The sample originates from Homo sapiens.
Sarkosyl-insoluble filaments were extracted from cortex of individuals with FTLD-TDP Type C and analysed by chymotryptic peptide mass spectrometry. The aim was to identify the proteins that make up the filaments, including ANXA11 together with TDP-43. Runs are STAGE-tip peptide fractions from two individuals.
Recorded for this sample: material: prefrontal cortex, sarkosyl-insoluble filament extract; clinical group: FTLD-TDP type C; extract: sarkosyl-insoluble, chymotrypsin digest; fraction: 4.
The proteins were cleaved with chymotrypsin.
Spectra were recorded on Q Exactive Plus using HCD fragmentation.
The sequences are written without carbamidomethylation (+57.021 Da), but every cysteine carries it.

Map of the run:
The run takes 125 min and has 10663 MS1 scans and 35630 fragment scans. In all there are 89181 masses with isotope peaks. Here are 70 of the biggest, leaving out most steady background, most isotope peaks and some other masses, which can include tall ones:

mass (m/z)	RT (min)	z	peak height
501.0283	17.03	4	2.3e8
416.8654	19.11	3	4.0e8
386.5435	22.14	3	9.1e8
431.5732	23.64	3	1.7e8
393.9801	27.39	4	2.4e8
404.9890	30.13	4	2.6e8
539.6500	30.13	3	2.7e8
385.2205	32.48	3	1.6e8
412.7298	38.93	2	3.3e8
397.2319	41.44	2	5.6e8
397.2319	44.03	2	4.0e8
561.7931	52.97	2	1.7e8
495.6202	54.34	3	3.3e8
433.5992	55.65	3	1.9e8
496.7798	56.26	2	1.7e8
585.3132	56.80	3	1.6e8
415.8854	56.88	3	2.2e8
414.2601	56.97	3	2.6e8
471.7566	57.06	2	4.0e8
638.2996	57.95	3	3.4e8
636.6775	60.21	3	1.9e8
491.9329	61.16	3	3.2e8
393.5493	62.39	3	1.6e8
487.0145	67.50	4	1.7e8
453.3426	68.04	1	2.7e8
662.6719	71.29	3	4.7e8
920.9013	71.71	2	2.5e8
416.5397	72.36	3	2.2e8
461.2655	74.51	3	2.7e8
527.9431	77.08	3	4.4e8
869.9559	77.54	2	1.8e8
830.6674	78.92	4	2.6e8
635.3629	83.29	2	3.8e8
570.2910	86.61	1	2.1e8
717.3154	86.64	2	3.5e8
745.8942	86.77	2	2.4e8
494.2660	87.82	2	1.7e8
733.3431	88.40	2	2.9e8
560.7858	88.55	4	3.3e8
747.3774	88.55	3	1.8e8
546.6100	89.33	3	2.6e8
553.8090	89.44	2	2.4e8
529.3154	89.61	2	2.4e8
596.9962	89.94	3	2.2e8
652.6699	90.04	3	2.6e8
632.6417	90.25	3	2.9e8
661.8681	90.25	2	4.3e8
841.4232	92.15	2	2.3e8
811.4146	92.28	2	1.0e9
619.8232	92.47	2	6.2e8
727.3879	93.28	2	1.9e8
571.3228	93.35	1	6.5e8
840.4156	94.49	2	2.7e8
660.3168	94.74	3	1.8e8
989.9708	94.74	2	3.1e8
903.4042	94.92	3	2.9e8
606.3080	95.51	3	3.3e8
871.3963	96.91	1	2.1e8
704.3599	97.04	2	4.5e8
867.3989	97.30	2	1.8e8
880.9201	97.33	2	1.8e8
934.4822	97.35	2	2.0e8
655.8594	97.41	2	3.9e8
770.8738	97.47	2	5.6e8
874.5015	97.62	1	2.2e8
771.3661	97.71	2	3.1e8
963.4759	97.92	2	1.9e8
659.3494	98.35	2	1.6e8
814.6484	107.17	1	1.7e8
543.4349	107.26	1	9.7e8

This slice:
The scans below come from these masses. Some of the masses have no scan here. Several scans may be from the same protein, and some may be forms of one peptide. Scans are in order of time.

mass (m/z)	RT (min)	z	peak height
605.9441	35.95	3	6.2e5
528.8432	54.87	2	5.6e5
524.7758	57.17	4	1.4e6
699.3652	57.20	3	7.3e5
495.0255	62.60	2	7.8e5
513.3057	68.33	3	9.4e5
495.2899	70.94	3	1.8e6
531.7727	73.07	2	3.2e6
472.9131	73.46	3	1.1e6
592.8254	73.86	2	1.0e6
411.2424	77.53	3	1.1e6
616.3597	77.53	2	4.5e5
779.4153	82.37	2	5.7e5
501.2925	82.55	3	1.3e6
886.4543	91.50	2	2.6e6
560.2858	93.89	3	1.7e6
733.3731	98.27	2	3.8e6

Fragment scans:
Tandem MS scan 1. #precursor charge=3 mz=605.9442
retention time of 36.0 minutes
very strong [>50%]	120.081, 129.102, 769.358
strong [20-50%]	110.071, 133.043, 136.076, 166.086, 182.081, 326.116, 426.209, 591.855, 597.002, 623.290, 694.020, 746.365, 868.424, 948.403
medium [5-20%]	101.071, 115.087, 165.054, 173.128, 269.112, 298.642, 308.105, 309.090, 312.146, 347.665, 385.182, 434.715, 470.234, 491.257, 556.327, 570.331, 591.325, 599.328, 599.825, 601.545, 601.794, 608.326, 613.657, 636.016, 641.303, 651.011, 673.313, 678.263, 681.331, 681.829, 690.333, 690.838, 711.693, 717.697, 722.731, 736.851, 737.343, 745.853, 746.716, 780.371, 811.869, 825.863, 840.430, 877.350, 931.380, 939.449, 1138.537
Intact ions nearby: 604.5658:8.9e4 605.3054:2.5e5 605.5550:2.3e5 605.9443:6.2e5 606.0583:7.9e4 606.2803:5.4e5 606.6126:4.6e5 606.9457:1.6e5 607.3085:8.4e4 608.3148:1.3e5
Ions assigned: 166.086 y1+ +F, 326.116 y2+ +C, 678.263 y5+ +HSQ, 877.350 y7+ +AQ, 948.403 y8+ +A, 426.209 b4+, 641.303 b7+ +GAS, 769.358 b9+ +AG, 385.182 b9++, 868.424 b10+ +V, 434.715 b10++, 939.449 b11+ +A, 470.234 b11++, 681.829 b15++, 745.853 b16++ +Q, 825.863 b17++ +C, 308.105 y2-H2O+, 931.380 y8-NH3+, 623.290 b7-H2O+, 312.146 b7-H2O++, 347.665 b8-H2O++, 673.313 b15-NH3++, 736.851 b16-H2O++, 737.343 b16-NH3++, 840.430 a10+, 101.071 imm Q, 110.071 imm H, 120.081 imm F, 133.043 imm C(cam)
Best match: RGPN[Deamidated]GASAGVAAQHSQCF
Certainty: very likely, 95%

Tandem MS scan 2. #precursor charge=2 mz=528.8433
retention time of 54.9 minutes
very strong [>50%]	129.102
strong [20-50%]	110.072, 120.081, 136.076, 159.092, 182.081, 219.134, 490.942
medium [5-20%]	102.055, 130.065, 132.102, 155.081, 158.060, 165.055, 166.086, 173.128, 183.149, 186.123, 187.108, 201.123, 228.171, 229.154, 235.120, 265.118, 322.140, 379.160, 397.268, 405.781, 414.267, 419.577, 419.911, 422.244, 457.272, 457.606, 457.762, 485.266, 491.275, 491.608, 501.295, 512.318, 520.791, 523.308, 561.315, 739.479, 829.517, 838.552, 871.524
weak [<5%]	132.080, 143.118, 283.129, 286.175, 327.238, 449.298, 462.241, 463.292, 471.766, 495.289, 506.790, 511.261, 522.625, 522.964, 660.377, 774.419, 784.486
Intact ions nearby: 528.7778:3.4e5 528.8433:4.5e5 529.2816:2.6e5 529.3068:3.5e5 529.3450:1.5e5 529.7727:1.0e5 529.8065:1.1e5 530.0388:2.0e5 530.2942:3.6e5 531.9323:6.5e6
Ions assigned: 132.102 y1+ +L, 219.134 y2+ +S, 829.517 y8+, 228.171 b2+ +KV, 327.238 b3+ +V, 739.479 b7+, 838.552 b8+ +V, 463.292 b9++ +S, 201.123 y2-H2O+, 485.266 y5-H2O+
Best match: KVVKVANVSL
Certainty: very likely, 90%

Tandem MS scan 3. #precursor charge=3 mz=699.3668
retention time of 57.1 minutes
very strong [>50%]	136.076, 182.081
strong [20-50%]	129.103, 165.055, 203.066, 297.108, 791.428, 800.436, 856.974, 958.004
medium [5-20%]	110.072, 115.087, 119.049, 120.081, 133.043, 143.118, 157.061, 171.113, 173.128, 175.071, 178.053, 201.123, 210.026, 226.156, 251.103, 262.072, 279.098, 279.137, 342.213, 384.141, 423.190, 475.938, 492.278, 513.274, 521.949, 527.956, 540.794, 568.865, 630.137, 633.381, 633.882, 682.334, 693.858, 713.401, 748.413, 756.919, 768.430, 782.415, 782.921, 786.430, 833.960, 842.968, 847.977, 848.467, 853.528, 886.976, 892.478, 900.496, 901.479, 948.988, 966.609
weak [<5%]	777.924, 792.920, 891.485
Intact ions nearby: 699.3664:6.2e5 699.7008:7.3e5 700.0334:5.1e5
Ions assigned: 182.081 y1+ +Y, 297.108 y2+ +D, 384.141 y3+ +S, 342.213 b4+, 853.528 b9+, 966.609 b10+ +I, 568.865 b12++ +GI, 633.381 b13++ +E, 713.401 b14++ +C, 756.919 b15++ +S, 800.436 b16++ +S, 856.974 b17++ +I, 900.496 b18++ +S, 958.004 b19++ +D, 279.098 y2-H2O+, 748.413 b15-NH3++, 791.428 b16-H2O++, 847.977 b17-H2O++, 848.467 b17-NH3++, 891.485 b18-H2O++, 948.988 b19-H2O++, 115.087 a2+, 143.118 int(IG-CO), 157.061 int(SS-H2O), 171.113 int(IG), 173.128 int(SI-CO), 175.071 int(SS), 201.123 int(SI), 203.066 int(SD), 133.043 imm C(cam), 136.076 imm Y, 633.882 b13++ 13C
Best match: AAKAGARKVIGIECSSISDY
Certainty: near certain, 99%

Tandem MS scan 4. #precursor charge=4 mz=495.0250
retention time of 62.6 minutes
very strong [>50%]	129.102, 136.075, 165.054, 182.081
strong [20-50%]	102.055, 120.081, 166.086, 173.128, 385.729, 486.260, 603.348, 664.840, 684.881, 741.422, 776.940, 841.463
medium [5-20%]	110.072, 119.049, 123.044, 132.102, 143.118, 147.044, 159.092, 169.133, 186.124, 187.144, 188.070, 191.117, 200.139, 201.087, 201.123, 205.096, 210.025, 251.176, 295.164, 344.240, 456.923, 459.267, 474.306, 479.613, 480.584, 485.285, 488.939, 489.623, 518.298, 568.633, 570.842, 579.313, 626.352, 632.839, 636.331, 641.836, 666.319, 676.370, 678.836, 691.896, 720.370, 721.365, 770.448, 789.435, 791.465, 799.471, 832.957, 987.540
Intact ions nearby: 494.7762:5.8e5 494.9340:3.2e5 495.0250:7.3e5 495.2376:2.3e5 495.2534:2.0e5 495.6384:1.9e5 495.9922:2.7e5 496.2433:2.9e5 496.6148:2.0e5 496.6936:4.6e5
Ions assigned: 182.081 y1+ +Y, 295.164 y2+ +I, 186.124 b2+ +GK, 799.471 b7+, 570.842 b10++ +ELV, 684.881 b12++ +NN, 456.923 b12+++, 741.422 b13++ +L, 776.940 b14++ +A, 518.298 b14+++, 841.463 b15++ +E, 676.370 b12-NH3++, 832.957 b15-NH3++, 102.055 imm E, 136.075 imm Y
Best match: GKDNKKKELVNNLAEIY as its M+1 isotope
Certainty: near certain, 99%

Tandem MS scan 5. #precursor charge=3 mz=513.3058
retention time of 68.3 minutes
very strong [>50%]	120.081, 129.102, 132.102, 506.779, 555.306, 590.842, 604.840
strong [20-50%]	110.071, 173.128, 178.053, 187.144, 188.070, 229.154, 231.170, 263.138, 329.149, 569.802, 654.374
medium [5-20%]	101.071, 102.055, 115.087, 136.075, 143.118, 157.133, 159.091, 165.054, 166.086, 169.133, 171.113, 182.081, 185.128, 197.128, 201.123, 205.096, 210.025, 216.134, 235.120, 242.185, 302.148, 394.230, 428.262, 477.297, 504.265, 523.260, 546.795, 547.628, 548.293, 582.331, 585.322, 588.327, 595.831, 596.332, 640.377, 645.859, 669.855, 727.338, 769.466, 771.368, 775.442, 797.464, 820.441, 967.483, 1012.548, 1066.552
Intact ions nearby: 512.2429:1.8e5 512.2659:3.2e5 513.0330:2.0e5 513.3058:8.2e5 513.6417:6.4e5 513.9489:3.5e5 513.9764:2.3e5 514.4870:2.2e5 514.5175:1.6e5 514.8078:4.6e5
Ions assigned: 132.102 y1+ +L, 231.170 y2+ +V, 242.185 b2+ +IK, 1012.548 b9+, 506.779 b9++, 555.306 b10++ +P, 604.840 b11++ +V, 654.374 b12++ +V, 546.795 b10-NH3++, 595.831 b11-H2O++, 596.332 b11-NH3++, 645.859 b12-NH3++, 428.262 int(SAIR)
Best match: IKSAIRDNNPVVVL
Certainty: very likely, 90%

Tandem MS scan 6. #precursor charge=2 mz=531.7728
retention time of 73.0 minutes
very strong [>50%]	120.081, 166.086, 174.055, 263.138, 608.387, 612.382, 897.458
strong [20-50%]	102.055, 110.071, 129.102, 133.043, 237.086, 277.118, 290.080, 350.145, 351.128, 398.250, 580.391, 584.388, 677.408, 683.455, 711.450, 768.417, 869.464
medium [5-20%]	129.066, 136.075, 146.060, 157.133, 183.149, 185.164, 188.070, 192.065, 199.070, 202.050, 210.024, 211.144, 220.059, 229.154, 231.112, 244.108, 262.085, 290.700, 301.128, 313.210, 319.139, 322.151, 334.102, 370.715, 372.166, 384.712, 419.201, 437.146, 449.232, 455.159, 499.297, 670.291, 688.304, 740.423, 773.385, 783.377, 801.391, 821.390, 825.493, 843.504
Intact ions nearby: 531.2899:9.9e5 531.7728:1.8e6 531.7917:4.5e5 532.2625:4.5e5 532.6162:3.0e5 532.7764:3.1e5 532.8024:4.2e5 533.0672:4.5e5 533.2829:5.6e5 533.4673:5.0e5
Ions assigned: 166.086 y1+ +F, 455.159 y3+ +CE, 821.390 y6+ +RPI, 129.066 b2+ +AG, 398.250 b4+ +LR, 608.387 b6+ +PI, 768.417 b7+ +C, 384.712 b7++, 897.458 b8+ +E, 449.232 b8++, 277.118 y2-H2O+, 437.146 y3-H2O+, 580.391 a6+, 740.423 a7+, 869.464 a8+, 102.055 imm E, 120.081 imm F, 133.043 imm C(cam)
Best match: AGLRPICEF
Certainty: near certain, 99%

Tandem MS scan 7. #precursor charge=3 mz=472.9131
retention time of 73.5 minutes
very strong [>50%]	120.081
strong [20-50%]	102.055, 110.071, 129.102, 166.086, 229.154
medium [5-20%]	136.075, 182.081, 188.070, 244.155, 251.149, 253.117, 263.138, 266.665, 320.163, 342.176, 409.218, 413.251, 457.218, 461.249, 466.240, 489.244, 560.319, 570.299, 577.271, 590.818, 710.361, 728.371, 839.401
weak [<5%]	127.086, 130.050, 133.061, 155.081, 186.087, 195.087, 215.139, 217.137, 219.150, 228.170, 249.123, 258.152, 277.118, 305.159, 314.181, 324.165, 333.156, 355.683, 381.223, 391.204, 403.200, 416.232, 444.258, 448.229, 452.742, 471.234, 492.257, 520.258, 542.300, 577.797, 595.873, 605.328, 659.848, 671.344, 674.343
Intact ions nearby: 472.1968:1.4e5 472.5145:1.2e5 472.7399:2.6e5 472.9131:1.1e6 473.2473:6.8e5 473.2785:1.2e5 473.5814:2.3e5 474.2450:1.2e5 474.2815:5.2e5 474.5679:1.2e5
Ions assigned: 166.086 y1+ +F, 263.138 y2+ +P, 320.163 y3+ +G, 457.218 y4+ +H, 570.299 y5+ +L, 671.344 y6+ +T, 728.371 y7+ +G, 228.170 b2+ +VK, 413.251 b5+ +GGA, 560.319 b6+ +F, 577.797 b12++, 710.361 y7-H2O+, 355.683 y7-H2O++, 839.401 y8-H2O+, 542.300 b6-H2O+, 127.086 int(GP-CO), 155.081 int(GP), 186.087 int(GGA), 195.087 int(HG), 215.139 int(TL), 249.123 int(FE-CO), 251.149 int(LH), 277.118 int(FE), 314.181 int(KGGA), 333.156 int(GGAF), 409.218 int(GTLH), 102.055 imm E, 110.071 imm H, 120.081 imm F
Best match: VKGGAFEGTLHGPF
Certainty: near certain, 99%

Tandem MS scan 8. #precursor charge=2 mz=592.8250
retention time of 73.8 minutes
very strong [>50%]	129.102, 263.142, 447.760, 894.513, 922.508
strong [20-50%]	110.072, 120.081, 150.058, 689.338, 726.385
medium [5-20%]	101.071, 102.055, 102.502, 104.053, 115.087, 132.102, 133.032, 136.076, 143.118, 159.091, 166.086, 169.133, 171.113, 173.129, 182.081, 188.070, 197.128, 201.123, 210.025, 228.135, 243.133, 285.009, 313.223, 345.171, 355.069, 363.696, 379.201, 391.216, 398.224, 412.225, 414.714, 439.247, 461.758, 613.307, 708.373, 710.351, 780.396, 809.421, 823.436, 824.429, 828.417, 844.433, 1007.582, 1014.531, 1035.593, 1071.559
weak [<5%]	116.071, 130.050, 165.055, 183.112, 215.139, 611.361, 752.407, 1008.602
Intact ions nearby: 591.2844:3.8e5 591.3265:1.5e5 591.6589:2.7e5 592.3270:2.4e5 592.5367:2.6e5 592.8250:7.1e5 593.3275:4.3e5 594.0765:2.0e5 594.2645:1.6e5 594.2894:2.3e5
Ions assigned: 150.058 y1+ +M, 263.142 y2+ +L, 844.433 y7+, 1014.531 y9+ +GI, 1071.559 y10+ +G, 171.113 b2+ +LG, 228.135 b3+ +G, 611.361 b6+ +INR, 726.385 b7+ +D, 363.696 b7++, 823.436 b8+ +P, 412.225 b8++, 922.508 b9+ +V, 461.758 b9++, 1035.593 b10+ +L, 708.373 b7-H2O+, 143.118 a2+, 894.513 a9+, 169.133 int(PV-CO), 197.128 int(PV), 104.053 imm M
Best match: LGGINRDPVLM
Certainty: near certain, 99%

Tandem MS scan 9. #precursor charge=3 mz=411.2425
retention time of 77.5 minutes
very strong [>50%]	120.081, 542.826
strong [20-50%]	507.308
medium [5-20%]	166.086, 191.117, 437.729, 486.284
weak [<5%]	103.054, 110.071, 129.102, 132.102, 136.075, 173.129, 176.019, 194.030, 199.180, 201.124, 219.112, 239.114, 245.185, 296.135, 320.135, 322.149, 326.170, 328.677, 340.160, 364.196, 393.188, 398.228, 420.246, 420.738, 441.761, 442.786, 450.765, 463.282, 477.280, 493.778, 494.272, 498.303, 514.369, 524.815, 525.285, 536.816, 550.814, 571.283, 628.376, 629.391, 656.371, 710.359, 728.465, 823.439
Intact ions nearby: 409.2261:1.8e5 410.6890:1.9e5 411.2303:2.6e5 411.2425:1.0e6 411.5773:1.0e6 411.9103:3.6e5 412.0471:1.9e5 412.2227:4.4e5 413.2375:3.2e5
Ions assigned: 132.102 y1+ +L, 245.185 y2+ +I, 514.369 y4+ +RI, 629.391 y5+ +D, 728.465 y6+ +V, 442.786 y7++ +R, 507.308 y8++ +E, 542.826 y9++ +A, 219.112 b2+ +FA, 437.729 b7++, 494.272 b8++ +I, 550.814 b9++ +I, 498.303 y8-H2O++, 191.117 a2+, 120.081 imm F
Best match: FAERVDRIIL
Certainty: near certain, 99%

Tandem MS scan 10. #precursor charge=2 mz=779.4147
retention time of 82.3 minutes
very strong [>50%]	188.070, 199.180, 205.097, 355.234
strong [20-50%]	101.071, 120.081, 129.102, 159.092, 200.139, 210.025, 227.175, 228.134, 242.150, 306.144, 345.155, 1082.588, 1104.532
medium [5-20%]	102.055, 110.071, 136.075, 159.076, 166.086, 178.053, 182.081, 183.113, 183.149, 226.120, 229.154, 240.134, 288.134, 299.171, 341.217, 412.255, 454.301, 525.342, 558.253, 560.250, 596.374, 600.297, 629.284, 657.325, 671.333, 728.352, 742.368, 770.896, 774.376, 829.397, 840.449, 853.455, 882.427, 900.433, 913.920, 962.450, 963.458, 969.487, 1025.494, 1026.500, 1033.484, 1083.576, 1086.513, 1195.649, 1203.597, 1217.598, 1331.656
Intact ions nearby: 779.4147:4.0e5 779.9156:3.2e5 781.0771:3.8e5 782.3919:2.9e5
Ions assigned: 205.097 y1+ +W, 306.144 y2+ +T, 962.450 y8+, 1033.484 y9+ +A, 1104.532 y10+ +A, 1203.597 y11+ +V, 1331.656 y12+ +Q, 227.175 b2+ +II, 355.234 b3+ +Q, 454.301 b4+ +V, 525.342 b5+ +A, 596.374 b6+ +A, 1082.588 b10+, 288.134 y2-H2O+, 345.155 y3-H2O+, 1086.513 y10-H2O+, 657.325 y12-H2O++, 199.180 a2+, 770.896 precursor-NH3++, 159.076 int(GT), 200.139 int(AK), 228.134 int(QV), 242.150 int(IQ), 299.171 int(QVA), 341.217 int(IQV), 412.255 int(IQVA), 101.071 imm Q, 102.055 imm E, 159.092 imm W, 963.458 y8+ 13C
Best match: IIQVAAKDNEIGTW
Certainty: near certain, 99%

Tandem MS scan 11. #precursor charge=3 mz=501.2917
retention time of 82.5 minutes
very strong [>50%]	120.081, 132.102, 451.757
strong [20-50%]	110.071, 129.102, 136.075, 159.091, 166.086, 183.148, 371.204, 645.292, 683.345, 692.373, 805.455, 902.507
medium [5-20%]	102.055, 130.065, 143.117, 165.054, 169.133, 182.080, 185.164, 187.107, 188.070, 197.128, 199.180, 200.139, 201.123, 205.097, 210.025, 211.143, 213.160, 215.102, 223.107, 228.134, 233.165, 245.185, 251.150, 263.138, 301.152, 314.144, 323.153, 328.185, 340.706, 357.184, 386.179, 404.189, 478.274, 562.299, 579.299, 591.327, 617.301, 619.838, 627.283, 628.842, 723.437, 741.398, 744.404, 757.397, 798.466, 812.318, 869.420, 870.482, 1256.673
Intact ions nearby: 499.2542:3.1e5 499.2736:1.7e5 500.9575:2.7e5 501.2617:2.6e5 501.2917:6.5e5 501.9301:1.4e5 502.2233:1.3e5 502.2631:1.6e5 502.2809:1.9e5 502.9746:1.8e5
Ions assigned: 132.102 y1+ +L, 245.185 y2+ +I, 798.466 b7+, 1256.673 b13+, 628.842 b13++, 591.327 b12-H2O++, 619.838 b13-H2O++
Best match: KDKVVLDVGSGTGIL as its M+1 isotope
Certainty: toss-up, 60%
Competing matches: something unlisted, toss-up, 40%

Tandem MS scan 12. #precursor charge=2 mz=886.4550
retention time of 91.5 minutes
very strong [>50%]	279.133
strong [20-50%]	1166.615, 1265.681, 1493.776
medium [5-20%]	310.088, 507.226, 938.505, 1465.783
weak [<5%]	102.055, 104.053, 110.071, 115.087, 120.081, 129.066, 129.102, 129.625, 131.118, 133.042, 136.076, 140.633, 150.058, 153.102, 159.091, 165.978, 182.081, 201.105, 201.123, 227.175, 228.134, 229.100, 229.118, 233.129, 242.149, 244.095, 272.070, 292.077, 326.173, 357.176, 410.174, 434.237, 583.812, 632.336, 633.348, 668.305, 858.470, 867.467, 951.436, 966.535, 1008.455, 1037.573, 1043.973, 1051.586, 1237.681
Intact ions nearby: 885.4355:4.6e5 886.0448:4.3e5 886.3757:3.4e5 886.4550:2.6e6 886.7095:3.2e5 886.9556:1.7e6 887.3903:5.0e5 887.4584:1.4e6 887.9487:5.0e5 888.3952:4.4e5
Ions assigned: 182.081 y1+ +Y, 279.133 y2+ +P, 410.174 y3+ +M, 507.226 y4+ +P, 229.118 b2+ +LD, 1051.586 b11+, 1166.615 b12+ +D, 583.812 b12++, 1265.681 b13+ +V, 633.348 b13++, 1493.776 b15+ +PM, 201.123 a2+, 1237.681 a13+, 1465.783 a15+, 129.066 int(GA), 201.105 int(PM-CO), 229.100 int(PM), 104.053 imm M, 136.076 imm Y
Best match: LDAPAVRVTGADVPMPY
Certainty: very likely, 90%

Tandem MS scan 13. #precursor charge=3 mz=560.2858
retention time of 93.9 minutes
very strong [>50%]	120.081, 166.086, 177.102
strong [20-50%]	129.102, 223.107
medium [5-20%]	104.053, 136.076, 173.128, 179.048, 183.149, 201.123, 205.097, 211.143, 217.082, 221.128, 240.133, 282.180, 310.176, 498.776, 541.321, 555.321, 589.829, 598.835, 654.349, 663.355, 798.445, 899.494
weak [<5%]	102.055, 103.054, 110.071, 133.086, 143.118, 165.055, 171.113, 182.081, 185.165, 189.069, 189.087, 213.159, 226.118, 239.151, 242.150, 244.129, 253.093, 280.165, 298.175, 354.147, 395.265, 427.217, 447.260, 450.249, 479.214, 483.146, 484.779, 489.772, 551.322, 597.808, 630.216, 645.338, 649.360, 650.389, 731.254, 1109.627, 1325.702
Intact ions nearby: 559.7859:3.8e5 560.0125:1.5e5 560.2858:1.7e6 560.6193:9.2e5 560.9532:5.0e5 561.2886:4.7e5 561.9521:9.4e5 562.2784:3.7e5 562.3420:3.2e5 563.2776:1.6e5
Ions assigned: 166.086 y1+ +F, 223.107 y2+ +G, 354.147 y3+ +M, 798.445 b7+, 899.494 b8+ +T, 450.249 b8++, 498.776 b9++ +P, 1109.627 b10+ +I, 555.321 b10++, 598.835 b11++ +S, 1325.702 b12+ +E, 663.355 b12++, 205.097 y2-H2O+, 489.772 b9-H2O++, 589.829 b11-H2O++, 654.349 b12-H2O++, 173.128 int(IS-CO), 183.149 int(PI-CO), 189.069 int(MG), 189.087 int(DT-CO), 201.123 int(IS), 211.143 int(PI), 217.082 int(DT), 244.129 int(DK), 280.165 int(PIS-H2O), 298.175 int(PIS), 427.217 int(IDTP), 102.055 imm E, 104.053 imm M, 120.081 imm F
Best match: GDKRIIDTPISEMGF
Certainty: near certain, 99%

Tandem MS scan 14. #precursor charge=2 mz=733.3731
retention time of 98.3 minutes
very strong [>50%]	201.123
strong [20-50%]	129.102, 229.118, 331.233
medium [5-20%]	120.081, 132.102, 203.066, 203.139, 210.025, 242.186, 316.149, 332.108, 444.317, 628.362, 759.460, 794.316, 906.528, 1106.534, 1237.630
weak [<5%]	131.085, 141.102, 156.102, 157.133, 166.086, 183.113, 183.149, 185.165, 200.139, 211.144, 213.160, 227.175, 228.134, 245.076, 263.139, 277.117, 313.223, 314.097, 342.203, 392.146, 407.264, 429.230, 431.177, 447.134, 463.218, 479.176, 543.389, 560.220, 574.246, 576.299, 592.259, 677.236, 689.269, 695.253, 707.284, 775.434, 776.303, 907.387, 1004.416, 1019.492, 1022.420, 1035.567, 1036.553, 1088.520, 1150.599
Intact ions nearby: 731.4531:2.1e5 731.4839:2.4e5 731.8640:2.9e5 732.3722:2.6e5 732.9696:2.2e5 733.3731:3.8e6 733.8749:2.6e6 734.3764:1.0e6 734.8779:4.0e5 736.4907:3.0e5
Ions assigned: 132.102 y1+ +L, 203.139 y2+ +A, 331.233 y3+ +K, 444.317 y4+ +I, 543.389 y5+ +V, 759.460 y7+ +SE, 906.528 y8+ +F, 1035.567 y9+ +E, 1150.599 y10+ +D, 1237.630 y11+ +S, 229.118 b2+ +DI, 316.149 b3+ +S, 431.177 b4+ +D, 560.220 b5+ +E, 707.284 b6+ +F, 794.316 b7+ +S, 1022.420 b9+ +EV, 313.223 y3-H2O+, 776.303 b7-H2O+, 1004.416 b9-H2O+, 201.123 a2+, 185.165 int(VI-CO), 200.139 int(KA), 203.066 int(SD), 213.160 int(VI), 242.186 int(IK), 245.076 int(DE), 277.117 int(EF), 314.097 int(SDE-H2O), 332.108 int(SDE), 342.203 int(EVI), 392.146 int(DEF), 429.230 int(SEVI), 463.218 int(FSEV), 479.176 int(SDEF), 120.081 imm F
Best match: DISDEFSEVIKAL
Certainty: near certain, 99%

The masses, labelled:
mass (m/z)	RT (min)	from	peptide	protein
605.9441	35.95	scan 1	RGPN[Deamidated]GASAGVAAQHSQCF	PDHB
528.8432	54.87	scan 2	KVVKVANVSL	RPS23
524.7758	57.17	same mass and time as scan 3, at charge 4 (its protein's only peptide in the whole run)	AAKAGARKVIGIECSSISDY	PRMT1 (rests on one peptide)
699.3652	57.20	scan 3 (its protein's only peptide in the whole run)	AAKAGARKVIGIECSSISDY	PRMT1 (rests on one peptide)
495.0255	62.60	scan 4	GKDNKKKELVNNLAEIY as its M+1 isotope	EHD3
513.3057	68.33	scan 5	IKSAIRDNNPVVVL	PDHB
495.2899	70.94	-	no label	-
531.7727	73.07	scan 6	AGLRPICEF	PDHB
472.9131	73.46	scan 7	VKGGAFEGTLHGPF	EHD3
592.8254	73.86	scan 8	LGGINRDPVLM	CORO2B
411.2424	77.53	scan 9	FAERVDRIIL	EHD3 (or a close relative)
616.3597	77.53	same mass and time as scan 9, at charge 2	FAERVDRIIL	EHD3 (or a close relative)
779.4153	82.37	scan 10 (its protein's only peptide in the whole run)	IIQVAAKDNEIGTW	CNTFR (rests on one peptide)
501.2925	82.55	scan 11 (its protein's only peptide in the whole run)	KDKVVLDVGSGTGIL as its M+1 isotope (uncertain)	PRMT1 (or a close relative), if the peptide is right (rests on one peptide)
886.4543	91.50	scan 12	LDAPAVRVTGADVPMPY	PDHB
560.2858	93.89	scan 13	GDKRIIDTPISEMGF	PDHB
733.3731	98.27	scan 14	DISDEFSEVIKAL	EHD3 (or a close relative)

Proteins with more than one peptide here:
- Scans 1, 5, 6, 12 and 13: 5 peptides of Pyruvate dehydrogenase E1 component subunit beta, mitochondrial (PDHB, P11177). These scans cover residues 78-92, 102-110, 145-162, 187-200 and 318-334 of its 359 residues.
- Scans 4, 7, 9 and 14: 4 peptides of EH domain-containing protein 3 (EHD3, Q9NZN3). These scans cover residues 178-187, 195-207, 323-339 and 409-422 of its 535 residues. 2 of the peptides could also come from a close relative.